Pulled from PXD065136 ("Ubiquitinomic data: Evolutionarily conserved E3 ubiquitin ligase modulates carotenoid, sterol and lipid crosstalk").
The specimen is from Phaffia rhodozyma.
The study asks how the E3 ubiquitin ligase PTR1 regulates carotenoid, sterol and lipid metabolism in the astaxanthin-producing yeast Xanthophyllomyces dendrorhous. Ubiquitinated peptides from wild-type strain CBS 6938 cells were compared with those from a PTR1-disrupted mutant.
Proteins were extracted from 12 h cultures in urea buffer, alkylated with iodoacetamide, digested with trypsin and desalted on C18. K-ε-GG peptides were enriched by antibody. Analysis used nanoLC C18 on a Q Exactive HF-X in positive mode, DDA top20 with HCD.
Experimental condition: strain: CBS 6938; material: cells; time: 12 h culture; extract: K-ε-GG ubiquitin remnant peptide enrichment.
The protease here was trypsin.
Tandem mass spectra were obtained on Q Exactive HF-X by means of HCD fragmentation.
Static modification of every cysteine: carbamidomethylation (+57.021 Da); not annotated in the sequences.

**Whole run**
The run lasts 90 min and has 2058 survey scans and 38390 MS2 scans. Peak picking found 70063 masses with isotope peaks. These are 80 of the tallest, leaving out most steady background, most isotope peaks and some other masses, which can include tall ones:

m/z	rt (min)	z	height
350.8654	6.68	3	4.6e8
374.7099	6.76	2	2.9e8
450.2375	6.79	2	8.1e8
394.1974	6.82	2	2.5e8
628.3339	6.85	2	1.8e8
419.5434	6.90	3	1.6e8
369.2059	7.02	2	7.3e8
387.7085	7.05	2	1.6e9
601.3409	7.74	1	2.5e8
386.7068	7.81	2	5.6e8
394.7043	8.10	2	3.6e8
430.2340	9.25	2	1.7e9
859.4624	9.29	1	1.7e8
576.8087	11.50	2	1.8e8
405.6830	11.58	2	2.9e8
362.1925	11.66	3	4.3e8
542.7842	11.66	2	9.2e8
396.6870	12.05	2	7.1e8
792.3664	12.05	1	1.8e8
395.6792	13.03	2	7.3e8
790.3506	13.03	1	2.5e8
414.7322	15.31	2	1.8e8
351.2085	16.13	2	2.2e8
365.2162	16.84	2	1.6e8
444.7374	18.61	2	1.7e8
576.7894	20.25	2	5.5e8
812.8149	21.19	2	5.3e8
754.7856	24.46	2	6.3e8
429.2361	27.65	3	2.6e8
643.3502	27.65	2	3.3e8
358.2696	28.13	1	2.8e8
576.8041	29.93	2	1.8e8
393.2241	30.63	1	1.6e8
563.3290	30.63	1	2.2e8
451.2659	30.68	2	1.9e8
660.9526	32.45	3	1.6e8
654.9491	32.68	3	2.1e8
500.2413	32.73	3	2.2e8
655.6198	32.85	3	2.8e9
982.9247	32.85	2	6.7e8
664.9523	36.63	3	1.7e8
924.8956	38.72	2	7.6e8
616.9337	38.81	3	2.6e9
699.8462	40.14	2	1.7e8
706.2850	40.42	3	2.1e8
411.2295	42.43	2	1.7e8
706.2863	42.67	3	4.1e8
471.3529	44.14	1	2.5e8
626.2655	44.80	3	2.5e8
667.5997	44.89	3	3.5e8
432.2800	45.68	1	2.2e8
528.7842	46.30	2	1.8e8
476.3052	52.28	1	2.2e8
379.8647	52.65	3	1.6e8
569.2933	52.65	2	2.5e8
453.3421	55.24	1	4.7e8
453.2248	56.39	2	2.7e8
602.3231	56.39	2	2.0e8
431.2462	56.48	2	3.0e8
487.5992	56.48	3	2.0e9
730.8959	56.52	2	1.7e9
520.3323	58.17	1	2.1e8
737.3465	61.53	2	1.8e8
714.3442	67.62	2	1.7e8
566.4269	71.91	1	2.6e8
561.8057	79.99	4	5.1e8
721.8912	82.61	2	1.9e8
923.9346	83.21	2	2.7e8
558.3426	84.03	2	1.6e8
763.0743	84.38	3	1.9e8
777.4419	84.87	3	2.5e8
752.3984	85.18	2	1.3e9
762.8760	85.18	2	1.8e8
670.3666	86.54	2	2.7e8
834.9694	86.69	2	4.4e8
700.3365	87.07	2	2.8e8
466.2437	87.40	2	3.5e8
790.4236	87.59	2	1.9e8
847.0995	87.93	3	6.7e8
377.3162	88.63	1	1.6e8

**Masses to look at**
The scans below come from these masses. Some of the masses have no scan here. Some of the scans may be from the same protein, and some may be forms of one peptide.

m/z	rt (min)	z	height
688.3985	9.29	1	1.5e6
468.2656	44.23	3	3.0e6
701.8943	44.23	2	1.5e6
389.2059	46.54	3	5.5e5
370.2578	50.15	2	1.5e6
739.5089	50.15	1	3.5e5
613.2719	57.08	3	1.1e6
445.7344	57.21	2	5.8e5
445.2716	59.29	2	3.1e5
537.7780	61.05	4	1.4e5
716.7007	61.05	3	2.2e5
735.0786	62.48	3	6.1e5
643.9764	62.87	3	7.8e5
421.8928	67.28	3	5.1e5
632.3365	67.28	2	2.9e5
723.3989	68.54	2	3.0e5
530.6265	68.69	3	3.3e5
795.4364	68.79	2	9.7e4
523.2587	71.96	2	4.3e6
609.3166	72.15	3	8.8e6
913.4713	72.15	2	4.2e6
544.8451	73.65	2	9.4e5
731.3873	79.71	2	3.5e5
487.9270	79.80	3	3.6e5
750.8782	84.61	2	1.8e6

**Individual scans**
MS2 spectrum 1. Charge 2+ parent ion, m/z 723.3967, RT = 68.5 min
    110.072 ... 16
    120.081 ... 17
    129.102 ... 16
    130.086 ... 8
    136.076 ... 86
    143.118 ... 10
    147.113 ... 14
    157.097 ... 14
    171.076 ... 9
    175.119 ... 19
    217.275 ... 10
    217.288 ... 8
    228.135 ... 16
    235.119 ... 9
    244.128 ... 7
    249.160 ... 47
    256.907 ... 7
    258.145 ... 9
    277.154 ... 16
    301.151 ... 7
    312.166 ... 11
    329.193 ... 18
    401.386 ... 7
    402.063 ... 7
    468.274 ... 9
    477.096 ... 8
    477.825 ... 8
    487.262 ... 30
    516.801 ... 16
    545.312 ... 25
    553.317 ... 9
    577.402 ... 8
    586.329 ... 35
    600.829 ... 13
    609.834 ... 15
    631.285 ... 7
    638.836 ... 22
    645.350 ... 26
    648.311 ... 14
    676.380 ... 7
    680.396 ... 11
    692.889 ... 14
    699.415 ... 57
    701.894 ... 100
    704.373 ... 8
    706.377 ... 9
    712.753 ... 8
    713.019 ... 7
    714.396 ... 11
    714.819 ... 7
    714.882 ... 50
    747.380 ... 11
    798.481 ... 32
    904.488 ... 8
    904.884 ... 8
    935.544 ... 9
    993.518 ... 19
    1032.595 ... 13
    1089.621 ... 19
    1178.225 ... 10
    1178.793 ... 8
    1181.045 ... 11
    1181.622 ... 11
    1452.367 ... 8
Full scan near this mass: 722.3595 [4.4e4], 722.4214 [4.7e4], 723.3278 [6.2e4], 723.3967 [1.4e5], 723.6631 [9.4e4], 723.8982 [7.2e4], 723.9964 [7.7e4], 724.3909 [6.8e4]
Best candidate: [Carbamyl]-LAEGPHVIVGTPGR
Match confidence: 85%
Peak annotations:
  699.415 y7
  714.882 parent-NH3++
  586.329 y6
  798.481 y8
  487.262 y5
  645.350 y13++
  545.312 y11++
  1089.621 y11
  175.119 y1
  329.193 y3
  228.135 b2
  129.102 a1
  516.801 y10++
  110.072 Imm-H
  609.834 y12++
  157.097 b1
  648.311 b6
  1032.595 y10
  600.829 y12-H2O++
  747.380 b7
  714.396 parent-H2O++
  312.166 y3-NH3
  468.274 y9++
  935.544 y9
  258.145 int VGT
  235.119 int PH

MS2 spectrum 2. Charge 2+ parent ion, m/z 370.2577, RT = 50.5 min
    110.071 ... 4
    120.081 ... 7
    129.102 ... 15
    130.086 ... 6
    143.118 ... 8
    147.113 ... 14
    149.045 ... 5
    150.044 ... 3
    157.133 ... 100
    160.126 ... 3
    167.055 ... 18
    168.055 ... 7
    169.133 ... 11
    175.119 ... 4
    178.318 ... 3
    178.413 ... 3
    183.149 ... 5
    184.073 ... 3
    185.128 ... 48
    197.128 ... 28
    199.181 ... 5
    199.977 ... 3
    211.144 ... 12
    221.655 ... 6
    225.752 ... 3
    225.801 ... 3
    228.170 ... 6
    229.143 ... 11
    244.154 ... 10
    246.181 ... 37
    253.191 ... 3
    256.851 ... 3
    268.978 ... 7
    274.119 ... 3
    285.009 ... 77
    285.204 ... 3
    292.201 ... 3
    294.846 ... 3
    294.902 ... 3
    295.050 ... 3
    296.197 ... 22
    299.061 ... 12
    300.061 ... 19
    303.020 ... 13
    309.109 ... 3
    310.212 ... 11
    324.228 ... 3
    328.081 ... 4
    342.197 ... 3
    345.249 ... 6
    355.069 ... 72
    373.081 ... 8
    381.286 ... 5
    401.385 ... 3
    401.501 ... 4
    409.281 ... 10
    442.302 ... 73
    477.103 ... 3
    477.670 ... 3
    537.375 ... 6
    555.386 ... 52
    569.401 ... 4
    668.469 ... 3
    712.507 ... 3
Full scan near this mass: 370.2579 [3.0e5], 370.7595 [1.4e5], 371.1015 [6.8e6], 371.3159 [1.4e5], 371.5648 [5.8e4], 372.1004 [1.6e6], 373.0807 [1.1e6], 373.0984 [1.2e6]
Best candidate: AIIPVVK
Match confidence: 99%
Peak annotations:
  157.133 a2
  442.302 y4
  555.386 y5
  185.128 b2
  246.181 y2
  197.128 int PV
  296.197 int PVV
  129.102 y1-H2O
  147.113 y1
  211.144 int IP
  310.212 int IPV
  169.133 int PV-CO
  409.281 int IPVV
  130.086 y1-NH3
  221.655 y4++
  228.170 y2-H2O
  345.249 y3
  183.149 int IP-CO
  668.469 y6
  324.228 int IIP

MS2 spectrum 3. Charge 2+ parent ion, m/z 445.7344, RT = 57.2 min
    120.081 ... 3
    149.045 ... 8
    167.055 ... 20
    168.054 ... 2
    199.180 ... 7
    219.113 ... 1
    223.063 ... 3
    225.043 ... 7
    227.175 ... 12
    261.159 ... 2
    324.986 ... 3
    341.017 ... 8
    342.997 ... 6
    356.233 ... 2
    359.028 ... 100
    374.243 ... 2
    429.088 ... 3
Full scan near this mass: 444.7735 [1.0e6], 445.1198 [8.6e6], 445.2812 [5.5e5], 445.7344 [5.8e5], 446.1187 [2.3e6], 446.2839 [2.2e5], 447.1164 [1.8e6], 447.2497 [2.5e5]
Best candidate: VDWLTEK
Match confidence: 60%
Peak annotations: -

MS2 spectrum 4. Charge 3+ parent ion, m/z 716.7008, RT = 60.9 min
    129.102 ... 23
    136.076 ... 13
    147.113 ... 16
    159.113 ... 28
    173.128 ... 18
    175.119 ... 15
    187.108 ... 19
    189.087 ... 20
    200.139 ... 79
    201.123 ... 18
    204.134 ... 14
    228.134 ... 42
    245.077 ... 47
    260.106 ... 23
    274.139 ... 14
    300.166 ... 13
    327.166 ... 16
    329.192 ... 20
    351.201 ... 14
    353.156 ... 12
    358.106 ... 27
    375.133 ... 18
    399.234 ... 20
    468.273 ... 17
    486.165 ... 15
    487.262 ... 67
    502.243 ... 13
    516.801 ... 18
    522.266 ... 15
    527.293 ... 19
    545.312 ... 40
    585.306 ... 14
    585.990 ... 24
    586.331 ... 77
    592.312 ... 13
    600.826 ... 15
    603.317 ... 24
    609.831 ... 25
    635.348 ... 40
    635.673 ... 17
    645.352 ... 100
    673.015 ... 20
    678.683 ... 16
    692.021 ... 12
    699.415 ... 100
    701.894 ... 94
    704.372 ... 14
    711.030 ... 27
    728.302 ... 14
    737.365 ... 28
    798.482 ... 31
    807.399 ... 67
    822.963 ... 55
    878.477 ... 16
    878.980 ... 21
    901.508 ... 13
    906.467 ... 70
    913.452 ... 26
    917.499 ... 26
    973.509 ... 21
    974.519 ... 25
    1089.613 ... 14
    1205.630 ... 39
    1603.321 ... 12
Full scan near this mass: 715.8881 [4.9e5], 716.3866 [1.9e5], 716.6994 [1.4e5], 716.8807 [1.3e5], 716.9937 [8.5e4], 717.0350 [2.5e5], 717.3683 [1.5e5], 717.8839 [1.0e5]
Compared with scan 1, this peptide measures about 702.30 Da heavier. The peaks in common include that scan's y7, y8, y9++, y10++, y11, y11++, y12++ and y13++.
Best candidate: EDMQK[GG]LAEGPHVIVGTPGR
Match confidence: 99%
Peak annotations:
  645.352 y13++
  699.415 y7
  701.894 y14++
  586.331 y6
  487.262 y5
  822.963 y15++
  245.077 b2
  635.348 y17+++
  545.312 y11++
  798.482 y8
  711.030 parent-NH3+++
  358.106 b3-H2O
  609.831 y12++
  260.106 int MQ
  878.980 y16-NH3++ 13C
  329.192 y3
  516.801 y10++
  375.133 int DMQ
  468.273 y9++
  878.477 y16-NH3++
  600.826 y12-H2O++
  175.119 y1
  486.165 b4-H2O
  728.302 b5-H2O
  1089.613 y11
  502.243 int MQK[GG]

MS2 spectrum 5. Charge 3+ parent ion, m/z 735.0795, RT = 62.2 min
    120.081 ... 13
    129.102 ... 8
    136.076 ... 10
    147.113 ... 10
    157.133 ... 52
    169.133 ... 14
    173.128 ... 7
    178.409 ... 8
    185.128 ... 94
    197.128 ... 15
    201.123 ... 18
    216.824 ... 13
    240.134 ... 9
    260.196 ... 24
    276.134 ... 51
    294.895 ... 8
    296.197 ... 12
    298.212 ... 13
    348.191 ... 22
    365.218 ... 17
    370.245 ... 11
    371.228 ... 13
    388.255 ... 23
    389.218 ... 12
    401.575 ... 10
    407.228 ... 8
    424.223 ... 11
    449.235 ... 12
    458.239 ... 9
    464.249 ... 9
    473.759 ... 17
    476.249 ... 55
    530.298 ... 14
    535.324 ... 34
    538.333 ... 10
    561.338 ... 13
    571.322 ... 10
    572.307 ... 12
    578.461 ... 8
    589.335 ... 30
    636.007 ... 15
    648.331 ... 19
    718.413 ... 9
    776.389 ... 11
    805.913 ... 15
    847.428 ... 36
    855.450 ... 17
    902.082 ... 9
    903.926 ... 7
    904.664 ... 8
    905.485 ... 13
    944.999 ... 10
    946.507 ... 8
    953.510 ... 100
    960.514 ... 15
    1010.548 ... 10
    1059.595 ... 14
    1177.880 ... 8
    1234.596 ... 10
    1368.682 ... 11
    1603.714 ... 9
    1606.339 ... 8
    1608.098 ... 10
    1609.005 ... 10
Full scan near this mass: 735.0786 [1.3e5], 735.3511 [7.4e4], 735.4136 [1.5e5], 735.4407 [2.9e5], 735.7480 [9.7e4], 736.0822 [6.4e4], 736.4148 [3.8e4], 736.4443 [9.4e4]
Against scan 2, the neutral mass is about 1463.72 Da heavier. Recurring here: that scan's b2 and y1. Shifted by that mass, divided by the ion's charge: scan 2's y4++ to 953.510 (y18++ here).
Best candidate: AIIPVVK[GG]GHDVIAQAQSGTGK
Match confidence: 99%
Peak annotations:
  953.510 y18++
  185.128 b2
  157.133 a2
  847.428 y9
  648.331 y7
  855.450 y16++
  197.128 int PV
  636.007 y18+++
  960.514 y10
  805.913 y15++
  169.133 int PV-CO
  530.298 y11++
  298.212 b3
  296.197 int PVV
  449.235 y5
  1368.682 y14
  776.389 y8
  944.999 y18-NH3++
  538.333 int PVVK[GG]
  147.113 y1
  129.102 y1-H2O

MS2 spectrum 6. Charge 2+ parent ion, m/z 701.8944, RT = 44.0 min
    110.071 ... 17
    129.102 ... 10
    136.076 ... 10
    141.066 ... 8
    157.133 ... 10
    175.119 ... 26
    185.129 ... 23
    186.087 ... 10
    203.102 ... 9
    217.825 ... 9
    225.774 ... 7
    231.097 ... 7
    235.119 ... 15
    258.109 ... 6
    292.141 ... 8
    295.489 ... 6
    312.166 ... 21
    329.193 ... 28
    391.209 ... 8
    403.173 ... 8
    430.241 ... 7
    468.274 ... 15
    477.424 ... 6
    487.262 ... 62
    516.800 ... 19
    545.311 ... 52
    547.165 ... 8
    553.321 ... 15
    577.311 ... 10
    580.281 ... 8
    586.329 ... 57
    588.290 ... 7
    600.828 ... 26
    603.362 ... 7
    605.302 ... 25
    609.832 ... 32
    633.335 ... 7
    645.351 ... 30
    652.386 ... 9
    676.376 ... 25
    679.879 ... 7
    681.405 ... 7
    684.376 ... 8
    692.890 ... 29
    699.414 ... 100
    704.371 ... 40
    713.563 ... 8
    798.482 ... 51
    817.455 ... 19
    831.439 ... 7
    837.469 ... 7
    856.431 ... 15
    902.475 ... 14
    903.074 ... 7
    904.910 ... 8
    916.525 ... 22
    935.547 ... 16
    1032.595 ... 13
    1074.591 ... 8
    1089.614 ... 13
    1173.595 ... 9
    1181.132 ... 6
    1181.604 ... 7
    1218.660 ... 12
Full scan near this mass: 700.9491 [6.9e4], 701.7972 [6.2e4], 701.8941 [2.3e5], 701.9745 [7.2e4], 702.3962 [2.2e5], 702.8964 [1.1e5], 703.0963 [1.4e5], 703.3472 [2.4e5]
Compared with scan 1, the neutral mass is about 43.00 Da lighter. The peaks in common include scan 1's y9, y9++, y10, y10++, y11, y11++, y12++ and y13++. Shifted by that mass: that scan's b2 to 185.129, b6 to 605.302, b7 to 704.371.
Best candidate: LAEGPHVIVGTPGR
Match confidence: 99%
Peak annotations:
  699.414 y7
  487.262 y5
  586.329 y6
  545.311 y11++
  798.482 y8
  704.371 b7
  609.832 y12++
  645.351 y13++
  692.890 parent-H2O++
  329.193 y3
  175.119 y1
  600.828 y12-H2O++
  605.302 b6
  676.376 a7
  185.129 b2
  916.525 b9
  312.166 y3-NH3
  516.800 y10++
  817.455 b8
  110.071 Imm-H
  935.547 y9
  468.274 y9++
  235.119 int PH
  1032.595 y10
  1089.614 y11
  1218.660 y12
  577.311 a6
  157.133 a2
  292.141 int GPH
  1074.591 b11
  391.209 int GPHV
  603.362 int PHVIVG
  430.241 y4
  681.405 y7-H2O
  258.109 int AEG

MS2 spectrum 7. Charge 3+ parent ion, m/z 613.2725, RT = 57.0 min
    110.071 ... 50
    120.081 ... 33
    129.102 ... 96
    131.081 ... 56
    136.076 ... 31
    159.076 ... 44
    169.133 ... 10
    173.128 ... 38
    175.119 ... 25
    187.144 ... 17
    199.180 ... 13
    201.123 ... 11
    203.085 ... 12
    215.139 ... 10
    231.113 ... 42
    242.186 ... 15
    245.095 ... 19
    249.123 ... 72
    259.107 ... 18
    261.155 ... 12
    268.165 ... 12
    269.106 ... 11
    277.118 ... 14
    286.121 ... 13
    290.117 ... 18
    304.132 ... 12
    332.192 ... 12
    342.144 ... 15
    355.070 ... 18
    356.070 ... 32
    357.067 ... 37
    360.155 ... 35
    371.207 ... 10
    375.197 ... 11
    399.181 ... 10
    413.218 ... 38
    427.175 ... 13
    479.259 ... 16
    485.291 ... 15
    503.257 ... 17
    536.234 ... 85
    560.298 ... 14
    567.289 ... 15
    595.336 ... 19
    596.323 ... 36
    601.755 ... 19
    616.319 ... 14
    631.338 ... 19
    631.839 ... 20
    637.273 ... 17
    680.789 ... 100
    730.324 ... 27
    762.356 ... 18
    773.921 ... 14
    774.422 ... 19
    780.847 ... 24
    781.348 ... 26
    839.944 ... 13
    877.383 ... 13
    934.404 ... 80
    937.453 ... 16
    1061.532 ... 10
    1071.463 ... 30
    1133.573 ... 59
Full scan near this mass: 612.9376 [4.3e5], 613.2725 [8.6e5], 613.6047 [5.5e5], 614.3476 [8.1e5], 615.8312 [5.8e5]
Best candidate: EFTVSAMHGDMQQAER selected as M+1
Match confidence: 99%
Peak annotations:
  680.789 y12++
  536.234 y9++
  934.404 y8
  249.123 a2
  131.081 int SA-CO
  110.071 Imm-H
  159.076 int SA
  173.128 int TV-CO
  360.155 b3-H2O
  120.081 Imm-F
  1071.463 y9
  730.324 y13++
  781.348 y14++ 13C
  175.119 y1
  780.847 y14++
  601.755 y10++
  290.117 int SAM
  762.356 y6
  259.107 b2-H2O
  503.257 y4
  637.273 y11++
  277.118 b2
  877.383 y7
  427.175 int SAMH
  203.085 int AM
  375.197 y3
  201.123 int TV
  269.106 int MH

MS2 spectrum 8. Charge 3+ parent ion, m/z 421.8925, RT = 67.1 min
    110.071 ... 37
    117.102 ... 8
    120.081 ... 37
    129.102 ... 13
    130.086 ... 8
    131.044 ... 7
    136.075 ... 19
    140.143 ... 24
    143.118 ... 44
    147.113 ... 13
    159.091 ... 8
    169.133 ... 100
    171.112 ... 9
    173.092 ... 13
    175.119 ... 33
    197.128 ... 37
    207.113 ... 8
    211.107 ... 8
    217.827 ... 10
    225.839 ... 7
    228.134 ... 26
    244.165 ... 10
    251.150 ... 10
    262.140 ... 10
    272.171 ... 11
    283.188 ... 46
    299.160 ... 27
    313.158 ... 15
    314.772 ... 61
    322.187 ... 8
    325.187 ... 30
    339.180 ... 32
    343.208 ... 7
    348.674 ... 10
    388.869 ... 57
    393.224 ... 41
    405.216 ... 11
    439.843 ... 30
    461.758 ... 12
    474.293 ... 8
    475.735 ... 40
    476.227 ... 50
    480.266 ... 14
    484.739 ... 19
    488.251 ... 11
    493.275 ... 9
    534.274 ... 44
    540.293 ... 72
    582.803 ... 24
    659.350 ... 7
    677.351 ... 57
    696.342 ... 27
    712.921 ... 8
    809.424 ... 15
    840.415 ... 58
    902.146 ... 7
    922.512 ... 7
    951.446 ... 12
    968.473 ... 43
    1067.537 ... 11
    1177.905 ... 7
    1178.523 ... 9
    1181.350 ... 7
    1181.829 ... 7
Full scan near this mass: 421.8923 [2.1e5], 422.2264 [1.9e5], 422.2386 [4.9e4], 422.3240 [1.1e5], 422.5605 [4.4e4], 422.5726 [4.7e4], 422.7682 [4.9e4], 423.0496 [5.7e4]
Best candidate: VPVQYHFAFR
Match confidence: 99%
Peak annotations:
  169.133 a2
  540.293 y4
  840.415 y6
  388.869 y9+++
  677.351 y5
  476.227 y7-NH3++
  534.274 y8++
  968.473 y7
  393.224 y3
  120.081 Imm-F
  197.128 b2
  110.071 Imm-H
  175.119 y1
  339.180 y5++
  325.187 int PVQ
  228.134 int VQ
  582.803 y9++
  136.075 Imm-Y
  484.739 y7++
  951.446 y7-NH3
  1067.537 y8
  488.251 int PVQY
  262.140 y4-NH3++
  322.187 y2
Probably co-isolated: GLTALISEHAPR/3 at m/z 422.24, with b2 171.112, y2 272.171, y3 343.208, y4 480.266, y6 696.342, y7 809.424, y8 922.512

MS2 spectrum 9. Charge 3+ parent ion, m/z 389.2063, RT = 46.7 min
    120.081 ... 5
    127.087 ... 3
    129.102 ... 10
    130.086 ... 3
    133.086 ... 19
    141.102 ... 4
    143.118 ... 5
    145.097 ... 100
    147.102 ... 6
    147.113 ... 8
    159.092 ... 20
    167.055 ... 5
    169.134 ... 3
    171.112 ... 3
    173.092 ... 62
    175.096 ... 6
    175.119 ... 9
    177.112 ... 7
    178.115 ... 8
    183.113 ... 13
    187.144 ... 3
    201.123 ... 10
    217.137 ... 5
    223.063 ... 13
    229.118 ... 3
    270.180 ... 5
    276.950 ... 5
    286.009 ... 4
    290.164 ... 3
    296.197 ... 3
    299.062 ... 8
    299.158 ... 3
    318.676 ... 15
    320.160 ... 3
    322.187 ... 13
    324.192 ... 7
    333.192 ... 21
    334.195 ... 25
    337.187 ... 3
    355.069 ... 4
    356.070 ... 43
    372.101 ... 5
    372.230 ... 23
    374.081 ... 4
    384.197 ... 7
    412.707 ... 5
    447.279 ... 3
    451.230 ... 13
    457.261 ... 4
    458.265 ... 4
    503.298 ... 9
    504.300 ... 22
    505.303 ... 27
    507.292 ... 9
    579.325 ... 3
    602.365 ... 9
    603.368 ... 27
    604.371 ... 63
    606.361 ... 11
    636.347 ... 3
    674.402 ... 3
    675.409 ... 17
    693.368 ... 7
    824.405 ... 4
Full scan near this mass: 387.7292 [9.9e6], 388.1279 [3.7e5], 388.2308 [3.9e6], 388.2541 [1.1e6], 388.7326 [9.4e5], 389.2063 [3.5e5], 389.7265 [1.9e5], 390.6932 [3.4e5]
Best candidate: EVIMK[GG]EFR
Match confidence: 90%
Peak annotations:
  322.187 y2
  451.230 y3
  201.123 a2
  175.119 y1
  693.368 y4
  324.192 b3-H2O
  412.707 y5++
  120.081 Imm-F
  824.405 y5
  229.118 b2

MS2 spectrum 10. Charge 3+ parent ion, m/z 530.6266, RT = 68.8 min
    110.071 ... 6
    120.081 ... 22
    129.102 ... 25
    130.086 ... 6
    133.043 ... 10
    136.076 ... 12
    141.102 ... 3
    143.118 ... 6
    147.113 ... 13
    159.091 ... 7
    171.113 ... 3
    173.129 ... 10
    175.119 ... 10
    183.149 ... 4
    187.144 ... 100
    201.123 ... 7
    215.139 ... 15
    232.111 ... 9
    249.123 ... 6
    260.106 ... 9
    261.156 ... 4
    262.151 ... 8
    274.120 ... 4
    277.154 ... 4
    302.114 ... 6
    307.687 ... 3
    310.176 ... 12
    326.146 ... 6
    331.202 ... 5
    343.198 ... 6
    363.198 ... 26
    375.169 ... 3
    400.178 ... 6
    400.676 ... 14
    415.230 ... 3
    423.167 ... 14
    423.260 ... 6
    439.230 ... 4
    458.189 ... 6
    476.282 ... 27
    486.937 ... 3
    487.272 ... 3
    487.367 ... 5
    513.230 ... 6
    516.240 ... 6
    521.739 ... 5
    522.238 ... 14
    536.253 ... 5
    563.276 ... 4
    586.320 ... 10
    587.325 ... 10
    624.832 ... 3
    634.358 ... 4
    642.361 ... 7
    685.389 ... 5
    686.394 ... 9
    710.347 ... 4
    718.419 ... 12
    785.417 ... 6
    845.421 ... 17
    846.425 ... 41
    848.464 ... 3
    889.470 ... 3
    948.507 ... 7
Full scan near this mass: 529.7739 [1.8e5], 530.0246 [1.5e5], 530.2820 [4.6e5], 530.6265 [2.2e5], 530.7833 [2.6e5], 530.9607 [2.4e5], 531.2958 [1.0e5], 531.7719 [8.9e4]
Best candidate: KVDWLTEK[GG]LTSR
Match confidence: 99%
Peak annotations:
  476.282 y4
  363.198 y3
  718.419 y5
  175.119 y1
  262.151 y2
  948.507 y7
  642.361 b5
  159.091 Imm-W
  343.198 b3
  415.230 y6-H2O++

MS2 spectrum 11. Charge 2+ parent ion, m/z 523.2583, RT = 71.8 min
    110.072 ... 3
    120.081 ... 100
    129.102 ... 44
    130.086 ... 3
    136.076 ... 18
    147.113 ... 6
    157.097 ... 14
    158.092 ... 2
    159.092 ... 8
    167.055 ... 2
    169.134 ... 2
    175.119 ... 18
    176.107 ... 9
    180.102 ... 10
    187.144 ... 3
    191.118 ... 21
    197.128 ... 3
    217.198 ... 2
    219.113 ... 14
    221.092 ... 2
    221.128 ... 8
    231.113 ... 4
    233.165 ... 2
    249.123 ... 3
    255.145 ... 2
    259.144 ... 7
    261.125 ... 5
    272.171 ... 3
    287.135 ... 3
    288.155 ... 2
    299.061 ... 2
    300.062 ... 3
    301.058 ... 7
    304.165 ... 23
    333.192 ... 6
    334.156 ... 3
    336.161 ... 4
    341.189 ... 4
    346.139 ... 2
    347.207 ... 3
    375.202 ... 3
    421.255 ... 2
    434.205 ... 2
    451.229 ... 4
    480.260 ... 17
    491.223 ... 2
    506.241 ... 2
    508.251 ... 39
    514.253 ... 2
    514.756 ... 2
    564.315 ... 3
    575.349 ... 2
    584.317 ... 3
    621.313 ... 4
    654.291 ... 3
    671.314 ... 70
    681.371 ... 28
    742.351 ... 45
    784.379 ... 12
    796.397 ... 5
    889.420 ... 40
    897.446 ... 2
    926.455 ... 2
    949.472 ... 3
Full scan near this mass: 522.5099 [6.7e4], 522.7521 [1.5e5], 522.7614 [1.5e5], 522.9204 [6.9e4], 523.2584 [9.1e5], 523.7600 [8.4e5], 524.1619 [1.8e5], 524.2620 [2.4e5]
Best candidate: GVFAYGFER
Match confidence: 99%
Peak annotations:
  120.081 Imm-F
  671.314 y5
  742.351 b7
  129.102 a2
  889.420 y7
  508.251 y4
  304.165 b3
  191.118 int FA-CO
  175.119 y1
  136.076 Imm-Y
  219.113 int FA
  157.097 b2
  451.229 y3
  336.161 y5++
  375.202 b4
  654.291 y5-NH3
  287.135 y2-NH3
  347.207 a4
  221.092 int YG
  514.756 parent-H2O++ 13C
  514.253 parent-H2O++
  491.223 y4-NH3
  158.092 y1-NH3
  434.205 y3-NH3

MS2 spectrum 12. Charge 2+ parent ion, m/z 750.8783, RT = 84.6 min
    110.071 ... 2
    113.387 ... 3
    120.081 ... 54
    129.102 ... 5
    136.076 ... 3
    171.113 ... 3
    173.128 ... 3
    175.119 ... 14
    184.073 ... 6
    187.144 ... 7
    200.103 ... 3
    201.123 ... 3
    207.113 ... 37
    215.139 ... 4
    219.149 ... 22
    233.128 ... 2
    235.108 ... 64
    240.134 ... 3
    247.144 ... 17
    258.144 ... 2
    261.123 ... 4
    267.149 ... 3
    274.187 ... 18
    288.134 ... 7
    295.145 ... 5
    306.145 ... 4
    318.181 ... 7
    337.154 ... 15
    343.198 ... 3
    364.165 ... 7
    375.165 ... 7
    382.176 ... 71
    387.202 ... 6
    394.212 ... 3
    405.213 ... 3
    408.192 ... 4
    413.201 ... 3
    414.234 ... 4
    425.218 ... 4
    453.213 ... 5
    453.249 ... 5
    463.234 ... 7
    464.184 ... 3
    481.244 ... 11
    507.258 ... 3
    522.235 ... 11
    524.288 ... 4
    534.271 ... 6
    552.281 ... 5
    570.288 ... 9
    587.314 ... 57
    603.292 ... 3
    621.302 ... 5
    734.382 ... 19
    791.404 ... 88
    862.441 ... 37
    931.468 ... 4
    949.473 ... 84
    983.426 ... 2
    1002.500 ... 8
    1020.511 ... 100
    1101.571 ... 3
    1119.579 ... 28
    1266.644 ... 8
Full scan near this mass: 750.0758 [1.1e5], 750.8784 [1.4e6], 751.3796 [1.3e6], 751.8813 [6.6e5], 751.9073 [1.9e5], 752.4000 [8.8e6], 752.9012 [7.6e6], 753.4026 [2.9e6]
Best candidate: SFFVASAGFPSEVR
Match confidence: 99%
Peak annotations:
  1020.511 y10
  791.404 y7
  949.473 y9
  382.176 b3
  235.108 b2
  587.314 y5
  120.081 Imm-F
  862.441 y8
  207.113 a2
  1119.579 y11
  219.149 int FV-CO
  734.382 y6
  274.187 y2
  247.144 int FV
  175.119 y1
  481.244 b4
  570.288 y5-NH3
  1266.644 y12
  1002.500 y10-H2O
  364.165 b3-H2O
  463.234 b4-H2O
  318.181 int FVA
  387.202 y7-H2O++
  534.271 b5-H2O
  295.145 int FF
  621.302 b6-H2O
  453.249 a4
  552.281 b5
  524.288 a5
  931.468 y9-H2O
  267.149 int FF-CO
  394.212 int FFV
  1101.571 y11-H2O
  171.113 int VA
  405.213 int FVAS
  240.134 int VAS-H2O
  413.201 int PSEV
  258.144 int VAS

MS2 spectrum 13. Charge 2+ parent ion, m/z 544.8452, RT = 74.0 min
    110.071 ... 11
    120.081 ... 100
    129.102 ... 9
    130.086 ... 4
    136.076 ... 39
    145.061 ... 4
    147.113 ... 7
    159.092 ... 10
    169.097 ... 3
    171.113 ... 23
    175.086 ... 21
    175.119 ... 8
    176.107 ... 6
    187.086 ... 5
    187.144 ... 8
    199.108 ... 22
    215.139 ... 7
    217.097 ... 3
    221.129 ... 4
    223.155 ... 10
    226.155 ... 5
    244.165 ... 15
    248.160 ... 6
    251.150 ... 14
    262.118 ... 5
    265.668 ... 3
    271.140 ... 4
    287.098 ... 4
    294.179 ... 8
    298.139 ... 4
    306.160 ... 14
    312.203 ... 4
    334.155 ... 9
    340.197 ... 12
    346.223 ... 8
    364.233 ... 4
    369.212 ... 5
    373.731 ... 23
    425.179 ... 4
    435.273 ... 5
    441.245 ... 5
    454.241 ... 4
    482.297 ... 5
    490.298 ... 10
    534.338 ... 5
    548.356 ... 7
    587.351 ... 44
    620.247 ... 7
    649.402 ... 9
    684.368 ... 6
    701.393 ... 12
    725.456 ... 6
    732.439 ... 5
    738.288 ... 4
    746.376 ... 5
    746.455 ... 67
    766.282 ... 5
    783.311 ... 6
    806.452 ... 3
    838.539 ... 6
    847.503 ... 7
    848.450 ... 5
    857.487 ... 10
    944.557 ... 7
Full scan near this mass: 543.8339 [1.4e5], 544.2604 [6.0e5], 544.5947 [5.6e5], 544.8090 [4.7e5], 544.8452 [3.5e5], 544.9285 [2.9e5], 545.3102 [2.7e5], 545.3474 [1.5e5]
Best candidate: HLLPSLALPK
Match confidence: 90%
Peak annotations:
  244.165 y2
  251.150 b2
  110.071 Imm-H
  223.155 a2
  129.102 y1-H2O
  346.223 b3-H2O
  147.113 y1
  838.539 y8
  725.456 y7
  732.439 b7
  226.155 y2-H2O
  364.233 b3
  130.086 y1-NH3
Probably co-isolated: GSPTPTLFLR/2 at m/z 544.81, with b2 145.061, y1 175.119, y3 435.273, y4 548.356, y5 649.402, y6 746.455, y7 847.503, y8 944.557

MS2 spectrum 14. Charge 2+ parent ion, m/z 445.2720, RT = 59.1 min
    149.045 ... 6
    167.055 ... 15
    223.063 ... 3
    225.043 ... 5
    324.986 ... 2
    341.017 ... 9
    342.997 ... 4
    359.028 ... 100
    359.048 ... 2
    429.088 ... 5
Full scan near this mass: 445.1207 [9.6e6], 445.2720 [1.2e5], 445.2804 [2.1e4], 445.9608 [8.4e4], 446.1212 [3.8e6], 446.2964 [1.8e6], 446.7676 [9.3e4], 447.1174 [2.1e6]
Best candidate: SSALSLALK
Match confidence: 60%
Peak annotations: -

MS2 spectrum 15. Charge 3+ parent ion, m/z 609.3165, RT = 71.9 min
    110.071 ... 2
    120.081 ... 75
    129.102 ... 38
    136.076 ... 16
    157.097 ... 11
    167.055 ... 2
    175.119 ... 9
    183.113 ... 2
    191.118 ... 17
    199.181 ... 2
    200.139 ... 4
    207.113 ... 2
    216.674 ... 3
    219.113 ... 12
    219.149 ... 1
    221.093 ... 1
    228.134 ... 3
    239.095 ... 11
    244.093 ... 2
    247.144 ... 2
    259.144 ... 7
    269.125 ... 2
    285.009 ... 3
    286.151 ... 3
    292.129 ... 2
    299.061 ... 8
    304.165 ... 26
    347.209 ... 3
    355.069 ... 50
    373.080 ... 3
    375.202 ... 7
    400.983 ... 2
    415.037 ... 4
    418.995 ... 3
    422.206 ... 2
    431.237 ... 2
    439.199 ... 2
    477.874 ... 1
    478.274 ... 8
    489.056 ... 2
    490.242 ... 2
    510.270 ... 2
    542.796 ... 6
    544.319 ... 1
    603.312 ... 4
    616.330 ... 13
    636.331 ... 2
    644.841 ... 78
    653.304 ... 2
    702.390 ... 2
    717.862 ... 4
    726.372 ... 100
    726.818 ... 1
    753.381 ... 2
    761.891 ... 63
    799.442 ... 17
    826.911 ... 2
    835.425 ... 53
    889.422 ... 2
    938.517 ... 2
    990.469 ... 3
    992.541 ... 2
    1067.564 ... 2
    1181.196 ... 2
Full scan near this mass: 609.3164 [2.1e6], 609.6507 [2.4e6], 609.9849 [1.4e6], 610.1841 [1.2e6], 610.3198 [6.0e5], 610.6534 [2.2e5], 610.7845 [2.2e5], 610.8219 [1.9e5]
Relative to scan 11, the neutral mass is about 780.43 Da heavier. Shared peaks include that scan's b2, b3, b4 and y1. Shifted by that mass, divided by the ion's charge: scan 11's y5++ to 726.372 (y12++ here).
Best candidate: GVFAYGFERPSAIQQR
Match confidence: 99%
Peak annotations:
  726.372 y12++
  644.841 y11++
  120.081 Imm-F
  761.891 y13++
  835.425 y14++
  129.102 a2
  304.165 b3
  799.442 y7
  191.118 int FA-CO
  136.076 Imm-Y
  616.330 y10++
  219.113 int FA
  157.097 b2
  175.119 y1
  478.274 y8++
  375.202 b4
  542.796 y9++
  717.862 y12-NH3++
  603.312 parent-H2O+++
  286.151 int ER
  347.209 a4
  431.237 y3
  490.242 int GFER
  439.199 int FAYG
  938.517 y8-NH3
  753.381 b14-H2O++
  636.331 y11-NH3++
  826.911 y14-NH3++
  1067.564 y9-NH3
  702.390 y6
  247.144 int VF
  292.129 int AYG
  544.319 y4
  219.149 int VF-CO
  221.093 int YG

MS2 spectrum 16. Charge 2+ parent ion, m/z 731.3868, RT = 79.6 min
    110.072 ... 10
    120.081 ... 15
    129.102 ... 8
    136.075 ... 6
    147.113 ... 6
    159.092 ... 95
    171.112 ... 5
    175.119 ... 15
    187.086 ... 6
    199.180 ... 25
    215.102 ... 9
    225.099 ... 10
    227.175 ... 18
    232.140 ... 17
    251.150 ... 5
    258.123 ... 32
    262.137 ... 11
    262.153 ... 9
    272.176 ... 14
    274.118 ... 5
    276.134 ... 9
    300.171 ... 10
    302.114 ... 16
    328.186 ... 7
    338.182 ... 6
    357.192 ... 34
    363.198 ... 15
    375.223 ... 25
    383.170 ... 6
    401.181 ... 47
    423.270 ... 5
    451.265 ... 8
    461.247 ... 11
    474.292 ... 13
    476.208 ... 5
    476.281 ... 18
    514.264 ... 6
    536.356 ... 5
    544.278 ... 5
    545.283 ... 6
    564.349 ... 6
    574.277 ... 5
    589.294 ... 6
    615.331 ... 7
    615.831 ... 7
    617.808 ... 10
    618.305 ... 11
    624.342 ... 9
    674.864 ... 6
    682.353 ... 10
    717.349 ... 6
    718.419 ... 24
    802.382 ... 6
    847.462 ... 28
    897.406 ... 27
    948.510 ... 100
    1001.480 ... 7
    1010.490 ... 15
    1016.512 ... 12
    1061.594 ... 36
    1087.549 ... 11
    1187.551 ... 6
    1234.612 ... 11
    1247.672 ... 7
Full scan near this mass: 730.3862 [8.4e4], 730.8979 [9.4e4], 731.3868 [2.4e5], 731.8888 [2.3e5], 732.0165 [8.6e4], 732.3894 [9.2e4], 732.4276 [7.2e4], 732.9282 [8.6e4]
Compared with scan 10, the neutral mass is about 128.10 Da lighter. Recurring here: scan 10's y1, y2, y3, y4, y5 and y7. Shifted by that mass: scan 10's b3 to 215.102 (b2 here), b5 to 514.264 (b4 here).
Best candidate: VDWLTEK[GG]LTSR
Match confidence: 99%
Peak annotations:
  948.510 y7
  159.092 Imm-W
  401.181 b3
  1061.594 y8
  847.462 y6
  718.419 y5
  476.281 y4
  302.114 int DW
  363.198 y3
  175.119 y1
  272.176 int WL-CO
  300.171 int WL
  215.102 b2
  624.342 y9++
  262.153 y2
  615.831 y9-NH3++
  1247.672 y9
  615.331 y9-H2O++
  514.264 b4
  383.170 b3-H2O
  274.118 int DW-CO

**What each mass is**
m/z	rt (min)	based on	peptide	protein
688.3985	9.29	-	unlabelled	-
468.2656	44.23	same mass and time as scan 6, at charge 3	LAEGPHVIVGTPGR	ATP-dependent RNA helicase eIF4A (A0A0F7SUW9)
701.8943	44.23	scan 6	LAEGPHVIVGTPGR	ATP-dependent RNA helicase eIF4A (A0A0F7SUW9)
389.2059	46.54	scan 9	EVIMK[GG]EFR	ATP-dependent RNA helicase eIF4A (A0A0F7SUW9)
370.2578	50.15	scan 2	AIIPVVK	ATP-dependent RNA helicase eIF4A (A0A0F7SUW9)
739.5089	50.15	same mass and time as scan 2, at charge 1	AIIPVVK	ATP-dependent RNA helicase eIF4A (A0A0F7SUW9)
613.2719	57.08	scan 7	EFTVSAMHGDMQQAER selected as M+1	ATP-dependent RNA helicase eIF4A (A0A0F7SUW9)
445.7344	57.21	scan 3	VDWLTEK (uncertain)	ATP-dependent RNA helicase eIF4A (A0A0F7SUW9), if the peptide is right
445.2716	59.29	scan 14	SSALSLALK (uncertain)	crtYB, if the peptide is right
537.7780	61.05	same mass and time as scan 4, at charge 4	EDMQK[GG]LAEGPHVIVGTPGR	ATP-dependent RNA helicase eIF4A (A0A0F7SUW9)
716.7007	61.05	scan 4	EDMQK[GG]LAEGPHVIVGTPGR	ATP-dependent RNA helicase eIF4A (A0A0F7SUW9)
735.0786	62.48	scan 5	AIIPVVK[GG]GHDVIAQAQSGTGK	ATP-dependent RNA helicase eIF4A (A0A0F7SUW9)
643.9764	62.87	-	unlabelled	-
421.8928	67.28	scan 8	VPVQYHFAFR	crtYB
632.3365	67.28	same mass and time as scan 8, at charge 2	VPVQYHFAFR	crtYB
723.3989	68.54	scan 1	[Carbamyl]-LAEGPHVIVGTPGR	ATP-dependent RNA helicase eIF4A (A0A0F7SUW9)
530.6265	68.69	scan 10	KVDWLTEK[GG]LTSR	ATP-dependent RNA helicase eIF4A (A0A0F7SUW9)
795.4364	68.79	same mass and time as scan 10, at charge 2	KVDWLTEK[GG]LTSR	ATP-dependent RNA helicase eIF4A (A0A0F7SUW9)
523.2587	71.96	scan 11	GVFAYGFER	ATP-dependent RNA helicase eIF4A (A0A0F7SUW9)
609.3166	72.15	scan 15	GVFAYGFERPSAIQQR	ATP-dependent RNA helicase eIF4A (A0A0F7SUW9)
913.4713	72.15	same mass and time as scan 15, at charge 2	GVFAYGFERPSAIQQR	ATP-dependent RNA helicase eIF4A (A0A0F7SUW9)
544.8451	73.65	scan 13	HLLPSLALPK	crtYB
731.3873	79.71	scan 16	VDWLTEK[GG]LTSR	ATP-dependent RNA helicase eIF4A (A0A0F7SUW9)
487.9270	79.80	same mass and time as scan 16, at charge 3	VDWLTEK[GG]LTSR	ATP-dependent RNA helicase eIF4A (A0A0F7SUW9)
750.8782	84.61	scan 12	SFFVASAGFPSEVR	crtYB

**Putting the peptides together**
- Scans 1, 2, 4, 5, 6, 7, 9, 10, 11, 15 and 16: 10 peptides of ATP-dependent RNA helicase eIF4A (A0A0F7SUW9, Phaffia rhodozyma). These scans cover residues 36-72, 132-150 and 273-308 of its 395 residues. Scan 3 may belong here too.
- Scans 8, 12 and 13: 3 peptides of Bifunctional lycopene cyclase/phytoene synthase (crtYB, Q7Z859, Phaffia rhodozyma). These scans cover residues 104-113, 311-324 and 416-425 of its 673 residues. Scan 14 may belong here too.